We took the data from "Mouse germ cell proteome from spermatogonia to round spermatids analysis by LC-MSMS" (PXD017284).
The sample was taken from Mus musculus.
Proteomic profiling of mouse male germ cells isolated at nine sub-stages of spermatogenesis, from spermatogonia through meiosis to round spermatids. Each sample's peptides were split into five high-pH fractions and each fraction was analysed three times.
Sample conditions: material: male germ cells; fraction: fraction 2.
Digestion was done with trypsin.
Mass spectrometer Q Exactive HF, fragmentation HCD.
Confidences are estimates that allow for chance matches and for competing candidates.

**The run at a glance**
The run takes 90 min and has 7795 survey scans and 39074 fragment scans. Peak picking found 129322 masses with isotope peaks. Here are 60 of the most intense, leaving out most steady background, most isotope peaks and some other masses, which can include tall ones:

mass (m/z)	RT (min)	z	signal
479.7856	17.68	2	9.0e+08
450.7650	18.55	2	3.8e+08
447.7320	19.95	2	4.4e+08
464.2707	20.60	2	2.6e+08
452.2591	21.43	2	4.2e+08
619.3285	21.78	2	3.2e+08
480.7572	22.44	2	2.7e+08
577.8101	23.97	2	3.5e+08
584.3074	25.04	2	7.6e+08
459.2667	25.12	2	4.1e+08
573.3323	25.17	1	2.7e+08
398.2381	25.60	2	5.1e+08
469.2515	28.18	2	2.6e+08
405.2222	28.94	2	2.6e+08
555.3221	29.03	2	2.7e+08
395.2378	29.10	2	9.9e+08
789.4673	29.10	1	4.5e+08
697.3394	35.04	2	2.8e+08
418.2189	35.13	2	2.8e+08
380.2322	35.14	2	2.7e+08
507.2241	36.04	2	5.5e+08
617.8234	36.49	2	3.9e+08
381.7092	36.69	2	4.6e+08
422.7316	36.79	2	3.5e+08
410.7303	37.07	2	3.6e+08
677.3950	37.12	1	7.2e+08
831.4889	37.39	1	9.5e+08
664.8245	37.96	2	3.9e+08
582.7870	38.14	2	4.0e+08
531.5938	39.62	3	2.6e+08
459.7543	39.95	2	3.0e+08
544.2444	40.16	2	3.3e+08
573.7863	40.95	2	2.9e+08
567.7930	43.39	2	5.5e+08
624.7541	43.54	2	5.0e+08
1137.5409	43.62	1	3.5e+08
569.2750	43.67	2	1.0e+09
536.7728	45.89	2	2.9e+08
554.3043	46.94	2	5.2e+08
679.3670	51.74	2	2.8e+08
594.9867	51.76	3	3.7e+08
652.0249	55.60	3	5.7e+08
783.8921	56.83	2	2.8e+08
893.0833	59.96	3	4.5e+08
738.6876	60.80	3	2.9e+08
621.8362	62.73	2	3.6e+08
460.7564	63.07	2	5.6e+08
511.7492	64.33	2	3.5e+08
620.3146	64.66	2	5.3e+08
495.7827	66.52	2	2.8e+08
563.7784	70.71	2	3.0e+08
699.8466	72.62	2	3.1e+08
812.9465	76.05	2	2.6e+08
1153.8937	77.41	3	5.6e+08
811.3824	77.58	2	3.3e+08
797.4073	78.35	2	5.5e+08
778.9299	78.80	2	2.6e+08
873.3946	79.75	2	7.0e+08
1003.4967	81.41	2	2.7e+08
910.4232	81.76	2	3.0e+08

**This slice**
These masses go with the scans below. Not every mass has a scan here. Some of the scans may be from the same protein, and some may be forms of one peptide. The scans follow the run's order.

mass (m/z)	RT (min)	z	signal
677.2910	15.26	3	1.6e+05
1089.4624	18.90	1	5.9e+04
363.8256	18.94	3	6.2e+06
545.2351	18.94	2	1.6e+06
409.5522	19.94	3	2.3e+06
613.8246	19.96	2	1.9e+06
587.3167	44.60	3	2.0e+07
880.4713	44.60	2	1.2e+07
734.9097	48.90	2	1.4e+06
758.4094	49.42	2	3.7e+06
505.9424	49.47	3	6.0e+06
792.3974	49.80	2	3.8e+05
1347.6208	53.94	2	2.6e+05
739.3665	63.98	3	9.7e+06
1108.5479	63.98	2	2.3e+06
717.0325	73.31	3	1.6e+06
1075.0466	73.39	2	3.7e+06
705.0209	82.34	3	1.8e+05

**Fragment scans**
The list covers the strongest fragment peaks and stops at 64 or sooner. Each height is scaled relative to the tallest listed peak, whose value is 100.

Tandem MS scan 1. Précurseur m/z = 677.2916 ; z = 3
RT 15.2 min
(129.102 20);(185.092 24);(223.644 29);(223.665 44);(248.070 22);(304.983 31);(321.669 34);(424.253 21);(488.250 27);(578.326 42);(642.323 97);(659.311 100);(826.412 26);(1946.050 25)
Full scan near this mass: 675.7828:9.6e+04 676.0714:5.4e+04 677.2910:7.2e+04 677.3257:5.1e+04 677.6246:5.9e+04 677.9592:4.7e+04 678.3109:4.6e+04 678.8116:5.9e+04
Fragment annotation: 488.250 [y4], 642.323 [y6 +PG], 321.669 [y6^2+], 826.412 [y8 +PS], 248.070 [b2 +SC[Carbamidomethyl]], 129.102 [y1-H2O], 424.253 [y4-CH4SO], 578.326 [y6-CH4SO]
Potential peptides:
* SC[Carbamidomethyl]SQAGHAGSSSSPSPGPPM[Oxidation]K [60%]
* another sequence or form [40%]
From: Nuclear transition protein 2 (Tnp2, P11378), if the peptide is right

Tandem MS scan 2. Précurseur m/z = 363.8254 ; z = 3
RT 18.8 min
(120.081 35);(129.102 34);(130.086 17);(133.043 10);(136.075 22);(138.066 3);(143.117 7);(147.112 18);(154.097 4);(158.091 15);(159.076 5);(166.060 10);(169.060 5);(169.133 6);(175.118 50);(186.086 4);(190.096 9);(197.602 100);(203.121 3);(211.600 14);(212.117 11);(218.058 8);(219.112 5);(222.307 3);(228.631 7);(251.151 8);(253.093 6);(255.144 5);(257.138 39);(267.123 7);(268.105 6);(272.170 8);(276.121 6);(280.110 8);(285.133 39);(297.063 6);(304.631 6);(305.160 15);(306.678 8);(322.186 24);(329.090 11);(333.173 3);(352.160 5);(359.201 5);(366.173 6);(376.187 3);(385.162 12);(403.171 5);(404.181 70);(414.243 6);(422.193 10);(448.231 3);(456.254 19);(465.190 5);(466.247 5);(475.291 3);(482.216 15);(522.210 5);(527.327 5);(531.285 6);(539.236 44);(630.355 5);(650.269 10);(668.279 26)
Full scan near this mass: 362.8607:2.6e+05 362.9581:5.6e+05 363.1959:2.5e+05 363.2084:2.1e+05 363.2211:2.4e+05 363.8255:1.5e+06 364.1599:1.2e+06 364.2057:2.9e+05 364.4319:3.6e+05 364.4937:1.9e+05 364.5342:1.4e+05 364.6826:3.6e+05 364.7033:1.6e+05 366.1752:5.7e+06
Fragment annotation: 175.118 [y1 +R], 322.186 [y2 +F], 482.216 [y3 +C[Carbamidomethyl]], 539.236 [y4 +G], 668.279 [y5 +E], 403.171 [y6^2+ +H], 285.133 [b2 +HF], 422.193 [b3 +H], 211.600 [b3^2+], 276.121 [b4^2+ +E], 304.631 [b5^2+ +G], 158.091 [y1-NH3], 305.160 [y2-NH3], 465.190 [y3-NH3], 522.210 [y4-NH3], 650.269 [y5-H2O], 267.123 [b2-H2O], 404.181 [b3-H2O], 257.138 [a2], 218.058 [internal GC[Carbamidomethyl]], 120.081 [F immonium], 133.043 [C(cam) immonium]
Potential peptides:
* HFHEGC[Carbamidomethyl]FR [99%]
From: Four and a half LIM domains protein 3 (Fhl3, Q9R059)

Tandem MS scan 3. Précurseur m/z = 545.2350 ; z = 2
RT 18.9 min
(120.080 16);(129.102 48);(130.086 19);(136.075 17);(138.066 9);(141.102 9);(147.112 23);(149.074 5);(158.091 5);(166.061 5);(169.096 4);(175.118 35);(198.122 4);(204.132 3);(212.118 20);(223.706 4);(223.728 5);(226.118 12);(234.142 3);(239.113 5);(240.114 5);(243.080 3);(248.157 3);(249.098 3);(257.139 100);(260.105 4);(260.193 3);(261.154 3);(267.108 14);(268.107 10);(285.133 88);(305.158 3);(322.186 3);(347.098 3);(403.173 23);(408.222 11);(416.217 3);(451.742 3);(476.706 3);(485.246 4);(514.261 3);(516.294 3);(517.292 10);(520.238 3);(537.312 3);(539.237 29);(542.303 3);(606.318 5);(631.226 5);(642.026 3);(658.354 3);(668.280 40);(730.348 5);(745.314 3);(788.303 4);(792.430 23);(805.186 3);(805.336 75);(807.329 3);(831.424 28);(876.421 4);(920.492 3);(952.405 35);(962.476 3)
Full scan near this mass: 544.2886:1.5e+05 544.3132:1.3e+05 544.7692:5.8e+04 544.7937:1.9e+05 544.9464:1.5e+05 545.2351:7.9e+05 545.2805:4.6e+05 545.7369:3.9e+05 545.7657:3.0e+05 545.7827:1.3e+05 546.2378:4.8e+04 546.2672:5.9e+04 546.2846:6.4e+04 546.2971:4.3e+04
The same neutral mass as scan 2, in a different charge state and at about the same time. Recurring here: scan 2's b2, y1, y2, y4, y5 and y6^2+.
Fragment annotation: 175.118 [y1 +R], 322.186 [y2 +F], 539.237 [y4 +GC[Carbamidomethyl]], 668.280 [y5 +E], 805.336 [y6 +H], 403.173 [y6^2+], 952.405 [y7 +F], 476.706 [y7^2+], 285.133 [b2 +HF], 158.091 [y1-NH3], 305.158 [y2-NH3], 257.139 [a2], 239.113 [internal HE-CO], 249.098 [internal HE-H2O], 267.108 [internal HE], 347.098 [internal EGC[Carbamidomethyl]], 120.080 [F immonium]
Potential peptides:
* HFHEGC[Carbamidomethyl]FR [99%]
From: Four and a half LIM domains protein 3 (Fhl3, Q9R059)

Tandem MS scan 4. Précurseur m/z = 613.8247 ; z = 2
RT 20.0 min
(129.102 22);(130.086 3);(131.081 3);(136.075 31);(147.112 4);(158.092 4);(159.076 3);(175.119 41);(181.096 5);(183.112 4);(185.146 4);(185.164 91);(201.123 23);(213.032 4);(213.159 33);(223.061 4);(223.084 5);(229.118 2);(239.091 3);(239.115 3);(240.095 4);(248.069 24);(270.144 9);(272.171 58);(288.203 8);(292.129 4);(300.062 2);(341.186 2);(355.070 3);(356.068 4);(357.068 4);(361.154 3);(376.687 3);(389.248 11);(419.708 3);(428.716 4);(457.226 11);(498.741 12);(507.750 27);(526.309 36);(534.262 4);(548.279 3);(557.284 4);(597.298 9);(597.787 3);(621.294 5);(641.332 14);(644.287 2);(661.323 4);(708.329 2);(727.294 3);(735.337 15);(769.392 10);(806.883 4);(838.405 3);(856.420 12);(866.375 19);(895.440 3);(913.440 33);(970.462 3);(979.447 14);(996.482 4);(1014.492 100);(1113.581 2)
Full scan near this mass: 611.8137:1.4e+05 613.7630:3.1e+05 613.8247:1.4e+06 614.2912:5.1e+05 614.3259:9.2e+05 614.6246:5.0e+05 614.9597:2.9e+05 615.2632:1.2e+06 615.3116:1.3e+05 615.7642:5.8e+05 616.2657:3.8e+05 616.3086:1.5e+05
Fragment annotation: 175.119 [y1 +R], 288.203 [y2 +L], 389.248 [y3 +T], 526.309 [y4 +H], 641.332 [y5 +D], 769.392 [y6 +Q], 856.420 [y7 +S], 428.716 [y7^2+], 913.440 [y8 +G], 457.226 [y8^2+], 1014.492 [y9 +T], 507.750 [y9^2+], 557.284 [y10^2+ +V], 213.159 [b2 +LV], 838.405 [b8], 419.708 [b8^2+], 158.092 [y1-NH3], 376.687 [y6-NH3^2+], 895.440 [y8-H2O], 996.482 [y9-H2O], 498.741 [y9-H2O^2+], 548.279 [y10-H2O^2+], 185.164 [a2], 131.081 [internal TG-CO], 159.076 [internal TG], 183.112 [internal VT-H2O], 201.123 [internal VT], 239.115 [internal HT]
Potential peptides:
* LVTGSQDHTLR [99%]
From: Sterol regulatory element-binding protein cleavage-activating protein (Scap, Q6GQT6)

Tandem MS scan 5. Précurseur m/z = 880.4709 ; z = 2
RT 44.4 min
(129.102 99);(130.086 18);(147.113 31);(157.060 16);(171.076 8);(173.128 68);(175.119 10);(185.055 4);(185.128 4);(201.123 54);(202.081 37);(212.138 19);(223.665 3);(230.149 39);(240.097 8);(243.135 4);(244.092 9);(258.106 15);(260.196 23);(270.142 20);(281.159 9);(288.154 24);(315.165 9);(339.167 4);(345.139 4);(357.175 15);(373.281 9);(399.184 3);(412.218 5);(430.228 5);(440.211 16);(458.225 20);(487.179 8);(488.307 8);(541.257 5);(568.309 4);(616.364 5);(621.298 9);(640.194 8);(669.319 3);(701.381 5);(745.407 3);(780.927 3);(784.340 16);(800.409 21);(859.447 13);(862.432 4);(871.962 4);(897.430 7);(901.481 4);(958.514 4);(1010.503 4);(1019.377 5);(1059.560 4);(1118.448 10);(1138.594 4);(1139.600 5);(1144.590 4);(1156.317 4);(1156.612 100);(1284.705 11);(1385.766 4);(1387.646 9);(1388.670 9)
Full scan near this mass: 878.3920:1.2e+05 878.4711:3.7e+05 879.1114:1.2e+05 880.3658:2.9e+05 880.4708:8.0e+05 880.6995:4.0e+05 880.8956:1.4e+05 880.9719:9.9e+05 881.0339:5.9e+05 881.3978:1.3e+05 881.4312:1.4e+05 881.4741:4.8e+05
Fragment annotation: 147.113 [y1 +K], 260.196 [y2 +L], 373.281 [y3 +L], 488.307 [y4 +D], 616.364 [y5 +Q], 745.407 [y6 +E], 859.447 [y7 +N], 958.514 [y8 +V], 1059.560 [y9 +T], 1156.612 [y10 +P], 1284.705 [y11 +K], 1385.766 [y12 +T], 201.123 [b2 +SL], 288.154 [b3 +S], 701.381 [b7], 901.481 [b9 +TV], 1144.590 [b11 +NE], 1387.646 [b13 +QD], 129.102 [y1-H2O], 130.086 [y1-NH3], 1138.594 [y10-H2O], 1139.600 [y10-NH3], 270.142 [b3-H2O], 357.175 [b4-H2O], 458.225 [b5-H2O], 173.128 [a2], 871.962 [p-NH3^2+], 212.138 [internal TK-H2O], 230.149 [internal TK], 240.097 [internal EQ-H2O], 244.092 [internal NE], 258.106 [internal EQ], 315.165 [internal TVN], 412.218 [internal PTVN], 487.179 [internal NEQD], 541.257 [internal PTVNE], 669.319 [internal PTVNEQ]
Potential peptides:
* SLSSTKPTVNEQDLLK [99%]
From: Vacuolar protein sorting-associated protein 4B (Vps4b, P46467)

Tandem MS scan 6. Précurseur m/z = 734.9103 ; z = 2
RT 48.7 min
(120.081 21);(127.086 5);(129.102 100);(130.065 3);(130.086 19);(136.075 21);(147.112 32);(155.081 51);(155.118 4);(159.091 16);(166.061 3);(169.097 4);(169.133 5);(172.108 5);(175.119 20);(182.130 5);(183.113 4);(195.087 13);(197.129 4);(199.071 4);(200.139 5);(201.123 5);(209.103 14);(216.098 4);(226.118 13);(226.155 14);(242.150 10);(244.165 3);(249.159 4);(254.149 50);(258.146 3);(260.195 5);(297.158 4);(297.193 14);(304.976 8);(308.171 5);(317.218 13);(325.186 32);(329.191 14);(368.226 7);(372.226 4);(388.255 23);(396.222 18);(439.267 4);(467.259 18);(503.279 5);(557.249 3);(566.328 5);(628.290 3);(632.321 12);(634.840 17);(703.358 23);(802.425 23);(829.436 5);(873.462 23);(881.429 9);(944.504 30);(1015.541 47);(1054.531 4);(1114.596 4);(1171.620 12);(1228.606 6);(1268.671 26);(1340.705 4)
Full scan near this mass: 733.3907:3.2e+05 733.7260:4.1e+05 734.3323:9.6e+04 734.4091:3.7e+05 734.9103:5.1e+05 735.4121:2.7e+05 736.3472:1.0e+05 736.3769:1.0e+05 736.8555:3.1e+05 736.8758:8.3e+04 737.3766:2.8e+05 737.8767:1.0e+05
Fragment annotation: 147.112 [y1 +K], 260.195 [y2 +L], 317.218 [y3 +G], 388.255 [y4 +A], 503.279 [y5 +D], 632.321 [y6 +E], 703.358 [y7 +A], 802.425 [y8 +V], 873.462 [y9 +A], 944.504 [y10 +A], 1015.541 [y11 +A], 1114.596 [y12 +V], 1171.620 [y13 +G], 1268.671 [y14 +P], 634.840 [y14^2+], 200.139 [b2 +KA], 297.193 [b3 +P], 129.102 [y1-H2O], 130.086 [y1-NH3], 182.130 [b2-H2O], 183.113 [b2-NH3], 325.186 [b8-NH3^2+], 127.086 [internal PG-CO], 155.081 [internal PG], 169.097 [internal AP], 226.118 [internal APG], 242.150 [internal VAA], 254.149 [internal PGV], 396.222 [internal PGVAA], 467.259 [internal PGVAAA]
Potential peptides:
* KAPGVAAAVAEDAGLK via the M+1 peak [99%]
From: DCN1-like protein 5 (Dcun1d5, Q9CXV9)

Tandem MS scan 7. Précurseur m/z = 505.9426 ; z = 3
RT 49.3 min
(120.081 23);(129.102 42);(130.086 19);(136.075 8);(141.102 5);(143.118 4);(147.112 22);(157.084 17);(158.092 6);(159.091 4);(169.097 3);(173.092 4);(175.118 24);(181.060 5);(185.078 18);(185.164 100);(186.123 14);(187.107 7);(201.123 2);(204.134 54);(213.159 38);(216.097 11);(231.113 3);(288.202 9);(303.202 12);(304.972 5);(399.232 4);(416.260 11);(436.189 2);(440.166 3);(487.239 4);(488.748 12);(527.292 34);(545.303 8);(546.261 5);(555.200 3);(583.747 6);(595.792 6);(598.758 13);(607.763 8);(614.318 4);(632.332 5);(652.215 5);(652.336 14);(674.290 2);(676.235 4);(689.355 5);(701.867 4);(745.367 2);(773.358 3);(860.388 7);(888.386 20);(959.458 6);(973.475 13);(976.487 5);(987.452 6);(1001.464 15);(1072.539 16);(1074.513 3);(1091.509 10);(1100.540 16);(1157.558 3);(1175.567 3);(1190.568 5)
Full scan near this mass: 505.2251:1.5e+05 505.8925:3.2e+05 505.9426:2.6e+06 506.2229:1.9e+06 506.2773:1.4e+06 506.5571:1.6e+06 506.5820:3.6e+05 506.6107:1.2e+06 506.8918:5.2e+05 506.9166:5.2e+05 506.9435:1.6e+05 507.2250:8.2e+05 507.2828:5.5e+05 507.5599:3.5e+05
Fragment annotation: 147.112 [y1 +K], 204.134 [y2 +G], 303.202 [y3 +V], 976.487 [y8], 488.748 [y8^2+], 1091.509 [y9 +D], 546.261 [y9^2+], 1190.568 [y10 +V], 595.792 [y10^2+], 652.336 [y11^2+ +L], 701.867 [y12^2+ +V], 213.159 [b2 +IV], 1100.540 [b9], 129.102 [y1-H2O], 130.086 [y1-NH3], 186.123 [y2-H2O], 187.107 [y2-NH3], 959.458 [y8-NH3], 185.164 [a2], 1072.539 [a9]
Potential peptides:
* IVLVDDREC[Carbamidomethyl]LVGK [99%]
From: Phosphoribosylformylglycinamidine synthase (Pfas, Q5SUR0)

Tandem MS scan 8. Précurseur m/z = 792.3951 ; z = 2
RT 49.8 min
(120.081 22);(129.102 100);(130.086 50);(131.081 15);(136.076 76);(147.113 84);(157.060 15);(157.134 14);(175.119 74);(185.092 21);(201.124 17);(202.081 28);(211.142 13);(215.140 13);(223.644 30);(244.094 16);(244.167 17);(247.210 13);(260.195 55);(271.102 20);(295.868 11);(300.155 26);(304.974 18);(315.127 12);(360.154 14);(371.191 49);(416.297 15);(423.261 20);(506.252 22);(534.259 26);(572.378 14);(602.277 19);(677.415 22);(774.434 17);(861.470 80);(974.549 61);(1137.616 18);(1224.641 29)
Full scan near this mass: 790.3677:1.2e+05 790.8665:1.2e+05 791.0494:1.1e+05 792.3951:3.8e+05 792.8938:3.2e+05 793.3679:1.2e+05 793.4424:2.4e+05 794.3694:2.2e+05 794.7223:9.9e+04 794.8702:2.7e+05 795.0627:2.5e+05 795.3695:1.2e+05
Fragment annotation: 147.113 [y1 +K], 260.195 [y2 +I], 572.378 [y5 +VNV], 774.434 [y7 +SD], 861.470 [y8 +S], 974.549 [y9 +I], 1137.616 [y10 +Y], 1224.641 [y11 +S], 360.154 [b4], 129.102 [y1-H2O], 130.086 [y1-NH3], 131.081 [a2], 201.124 [internal IS], 202.081 [internal NS], 136.076 [Y immonium]
Potential peptides:
* SANSSYISSDVNVIK [99%]
From: Ankyrin repeat domain 12 (Ankrd12, G5E893)

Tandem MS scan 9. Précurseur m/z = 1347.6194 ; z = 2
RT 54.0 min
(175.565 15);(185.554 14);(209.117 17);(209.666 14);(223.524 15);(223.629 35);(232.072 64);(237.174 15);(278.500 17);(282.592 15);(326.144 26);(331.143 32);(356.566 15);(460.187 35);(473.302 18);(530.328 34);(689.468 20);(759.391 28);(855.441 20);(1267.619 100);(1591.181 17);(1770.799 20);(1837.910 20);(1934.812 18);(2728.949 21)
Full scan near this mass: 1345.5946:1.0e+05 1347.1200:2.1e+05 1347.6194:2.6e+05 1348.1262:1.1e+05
Fragment annotation: 473.302 [y4], 530.328 [y5 +G], 759.391 [y8 +GGN[Deamidated]], 1267.619 [y13], 1837.910 [y18], 232.072 [b2 +AC[Carbamidomethyl]], 331.143 [b3 +V], 460.187 [b4 +E], 1934.812 [b19], 326.144 [internal PGGN]
Potential peptides:
* AC[Carbamidomethyl]VEAPGGNPIC[Carbamidomethyl]SLHDQGAGGN[Deamidated]GNVLK via the M+1 peak [85%]
* another sequence or form [15%]
From: Phosphoribosylformylglycinamidine synthase (Pfas, Q5SUR0)

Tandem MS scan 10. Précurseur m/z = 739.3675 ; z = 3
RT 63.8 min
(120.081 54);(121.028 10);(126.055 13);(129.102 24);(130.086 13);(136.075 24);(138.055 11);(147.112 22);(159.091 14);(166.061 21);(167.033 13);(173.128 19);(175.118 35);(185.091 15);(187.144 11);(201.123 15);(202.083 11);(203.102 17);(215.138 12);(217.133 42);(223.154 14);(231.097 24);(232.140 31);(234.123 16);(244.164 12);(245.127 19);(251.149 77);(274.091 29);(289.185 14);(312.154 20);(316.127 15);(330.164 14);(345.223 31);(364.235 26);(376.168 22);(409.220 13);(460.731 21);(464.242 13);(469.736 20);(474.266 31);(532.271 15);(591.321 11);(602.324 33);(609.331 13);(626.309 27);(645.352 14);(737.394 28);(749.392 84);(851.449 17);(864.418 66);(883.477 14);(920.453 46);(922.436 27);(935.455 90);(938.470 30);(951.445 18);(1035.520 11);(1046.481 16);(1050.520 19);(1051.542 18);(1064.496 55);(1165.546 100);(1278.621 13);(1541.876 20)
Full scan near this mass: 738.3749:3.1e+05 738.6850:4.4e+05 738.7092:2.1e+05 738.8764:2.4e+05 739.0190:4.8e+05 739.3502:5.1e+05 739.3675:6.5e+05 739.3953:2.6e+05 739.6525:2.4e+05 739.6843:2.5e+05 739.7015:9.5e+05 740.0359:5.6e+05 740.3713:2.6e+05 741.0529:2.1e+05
Fragment annotation: 175.118 [y1 +R], 232.140 [y2 +G], 345.223 [y3 +L], 474.266 [y4 +E], 602.324 [y5 +Q], 749.392 [y6 +F], 864.418 [y7 +D], 935.455 [y8 +A], 1064.496 [y9 +E], 1165.546 [y10 +T], 1278.621 [y11 +L], 251.149 [b2 +LH], 364.235 [b3 +L], 609.331 [b6 +GST], 737.394 [b7 +Q], 938.470 [b9 +NS], 469.736 [b9^2+], 1051.542 [b10 +L], 1046.481 [y9-H2O], 591.321 [b6-H2O], 920.453 [b9-H2O], 460.731 [b9-H2O^2+], 223.154 [a2], 173.128 [internal SL-CO], 187.144 [internal LT-CO], 201.123 [internal SL], 202.083 [internal NS], 203.102 [internal TE-CO], 215.138 [internal LT], 231.097 [internal TE], 120.081 [F immonium]
Potential peptides:
* LHLGSTQNSLTEADFQELGR [99%]
From: Vacuolar protein sorting-associated protein 4B (Vps4b, P46467)

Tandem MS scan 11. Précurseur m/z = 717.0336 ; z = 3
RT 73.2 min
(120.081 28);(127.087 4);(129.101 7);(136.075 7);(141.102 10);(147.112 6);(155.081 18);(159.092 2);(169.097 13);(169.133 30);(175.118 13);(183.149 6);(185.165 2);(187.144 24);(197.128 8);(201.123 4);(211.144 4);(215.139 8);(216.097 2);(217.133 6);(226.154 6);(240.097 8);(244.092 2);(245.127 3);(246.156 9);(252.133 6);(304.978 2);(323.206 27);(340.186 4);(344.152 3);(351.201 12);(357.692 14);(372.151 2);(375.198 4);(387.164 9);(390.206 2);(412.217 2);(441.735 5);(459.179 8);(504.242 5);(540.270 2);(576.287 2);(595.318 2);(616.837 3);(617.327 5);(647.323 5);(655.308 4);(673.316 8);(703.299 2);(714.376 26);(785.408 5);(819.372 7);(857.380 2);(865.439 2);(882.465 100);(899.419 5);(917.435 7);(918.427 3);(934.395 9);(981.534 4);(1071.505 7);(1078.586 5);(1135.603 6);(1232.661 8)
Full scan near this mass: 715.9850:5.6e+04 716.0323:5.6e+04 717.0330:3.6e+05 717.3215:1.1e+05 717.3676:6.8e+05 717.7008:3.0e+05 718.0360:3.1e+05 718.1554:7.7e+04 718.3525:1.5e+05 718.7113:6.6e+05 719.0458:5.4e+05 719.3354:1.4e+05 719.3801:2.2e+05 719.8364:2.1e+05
Fragment annotation: 175.118 [y1 +R], 246.156 [y2 +A], 375.198 [y3 +E], 504.242 [y4 +E], 617.327 [y5 +L], 714.376 [y6 +P], 357.692 [y6^2+], 785.408 [y7 +A], 882.465 [y8 +P], 441.735 [y8^2+], 981.534 [y9 +V], 1078.586 [y10 +P], 1135.603 [y11 +G], 1232.661 [y12 +P], 616.837 [y12^2+], 215.139 [b2 +TL], 673.316 [b7], 917.435 [b9 +PF], 1071.505 [b11 +PG], 865.439 [y8-NH3], 197.128 [b2-H2O], 412.217 [b5-H2O], 540.270 [b6-H2O], 655.308 [b7-H2O], 899.419 [b9-H2O], 187.144 [a2], 127.087 [internal PG-CO], 141.102 [internal PA-CO], 155.081 [internal PG], 169.097 [internal PA], 183.149 [internal PL-CO], 201.123 [internal LS], 211.144 [internal PL], 216.097 [internal SGA], 217.133 [internal PF-CO], 244.092 [internal QD], 245.127 [internal PF], 252.133 [internal PGP], 340.186 [internal PLE], 351.201 [internal PGPV], 372.151 [internal GAQD], 595.318 [internal PFPGPV], 120.081 [F immonium]
Potential peptides:
* TLSGAQDPFPGPVPAPLEEAR [99%]
From: WD repeat-containing protein 46 (Wdr46, Q9Z0H1)

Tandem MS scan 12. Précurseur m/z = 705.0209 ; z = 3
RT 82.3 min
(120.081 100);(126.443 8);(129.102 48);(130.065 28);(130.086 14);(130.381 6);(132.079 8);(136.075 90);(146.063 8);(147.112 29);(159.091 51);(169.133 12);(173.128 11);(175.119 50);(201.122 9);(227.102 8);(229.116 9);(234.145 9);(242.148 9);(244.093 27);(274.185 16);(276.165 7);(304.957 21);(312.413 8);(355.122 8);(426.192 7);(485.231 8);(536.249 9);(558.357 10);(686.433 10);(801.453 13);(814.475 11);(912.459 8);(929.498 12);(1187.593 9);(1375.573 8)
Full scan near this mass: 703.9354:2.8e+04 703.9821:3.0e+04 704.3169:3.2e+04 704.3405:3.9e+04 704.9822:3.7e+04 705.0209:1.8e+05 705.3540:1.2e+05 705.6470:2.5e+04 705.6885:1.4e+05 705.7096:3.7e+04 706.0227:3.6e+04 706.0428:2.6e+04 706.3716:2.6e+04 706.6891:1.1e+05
Fragment annotation: 147.112 [y1 +K], 558.357 [y5], 801.453 [y7 +DQ], 929.498 [y8 +Q], 244.093 [b3 +GEG], 485.231 [b5 +LQ], 129.102 [y1-H2O], 130.086 [y1-NH3], 159.091 [W immonium]
Potential peptides:
* GEGLQEGVDWLQDQIQAVK [90%]
From: ADP-ribosylation factor-like protein 6 (Arl6, O88848)

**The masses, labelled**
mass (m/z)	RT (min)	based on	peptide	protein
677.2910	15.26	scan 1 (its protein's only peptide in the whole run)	SC[Carbamidomethyl]SQAGHAGSSSSPSPGPPM[Oxidation]K (uncertain)	Tnp2, if the peptide is right (rests on one peptide)
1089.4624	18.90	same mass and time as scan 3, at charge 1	HFHEGC[Carbamidomethyl]FR	Fhl3
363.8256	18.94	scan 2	HFHEGC[Carbamidomethyl]FR	Fhl3
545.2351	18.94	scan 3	HFHEGC[Carbamidomethyl]FR	Fhl3
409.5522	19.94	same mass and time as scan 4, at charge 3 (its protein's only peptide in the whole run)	LVTGSQDHTLR	Scap (rests on one peptide)
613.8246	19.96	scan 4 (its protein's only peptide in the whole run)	LVTGSQDHTLR	Scap (rests on one peptide)
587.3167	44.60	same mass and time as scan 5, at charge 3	SLSSTKPTVNEQDLLK	Vps4b
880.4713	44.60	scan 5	SLSSTKPTVNEQDLLK	Vps4b
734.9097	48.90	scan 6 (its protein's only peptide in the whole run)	KAPGVAAAVAEDAGLK via the M+1 peak	Dcun1d5 (rests on one peptide)
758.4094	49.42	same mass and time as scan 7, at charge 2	IVLVDDREC[Carbamidomethyl]LVGK	Pfas
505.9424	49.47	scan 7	IVLVDDREC[Carbamidomethyl]LVGK	Pfas
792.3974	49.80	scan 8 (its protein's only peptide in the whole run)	SANSSYISSDVNVIK	Ankrd12 (rests on one peptide)
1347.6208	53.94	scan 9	AC[Carbamidomethyl]VEAPGGNPIC[Carbamidomethyl]SLHDQGAGGN[Deamidated]GNVLK via the M+1 peak	Pfas
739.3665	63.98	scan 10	LHLGSTQNSLTEADFQELGR	Vps4b
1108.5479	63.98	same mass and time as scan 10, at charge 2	LHLGSTQNSLTEADFQELGR	Vps4b
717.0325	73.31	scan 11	TLSGAQDPFPGPVPAPLEEAR	Wdr46
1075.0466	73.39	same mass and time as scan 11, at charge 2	TLSGAQDPFPGPVPAPLEEAR	Wdr46
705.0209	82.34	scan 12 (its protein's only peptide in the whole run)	GEGLQEGVDWLQDQIQAVK	Arl6 (rests on one peptide)

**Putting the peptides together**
- Scans 5 and 10: 2 peptides of Vacuolar protein sorting-associated protein 4B (Vps4b, P46467). These scans cover residues 312-331 and 417-432 of its 444 residues.
- Scans 7 and 9: 2 peptides of Phosphoribosylformylglycinamidine synthase (Pfas, Q5SUR0). These scans cover residues 501-527 and 598-610 of its 1337 residues.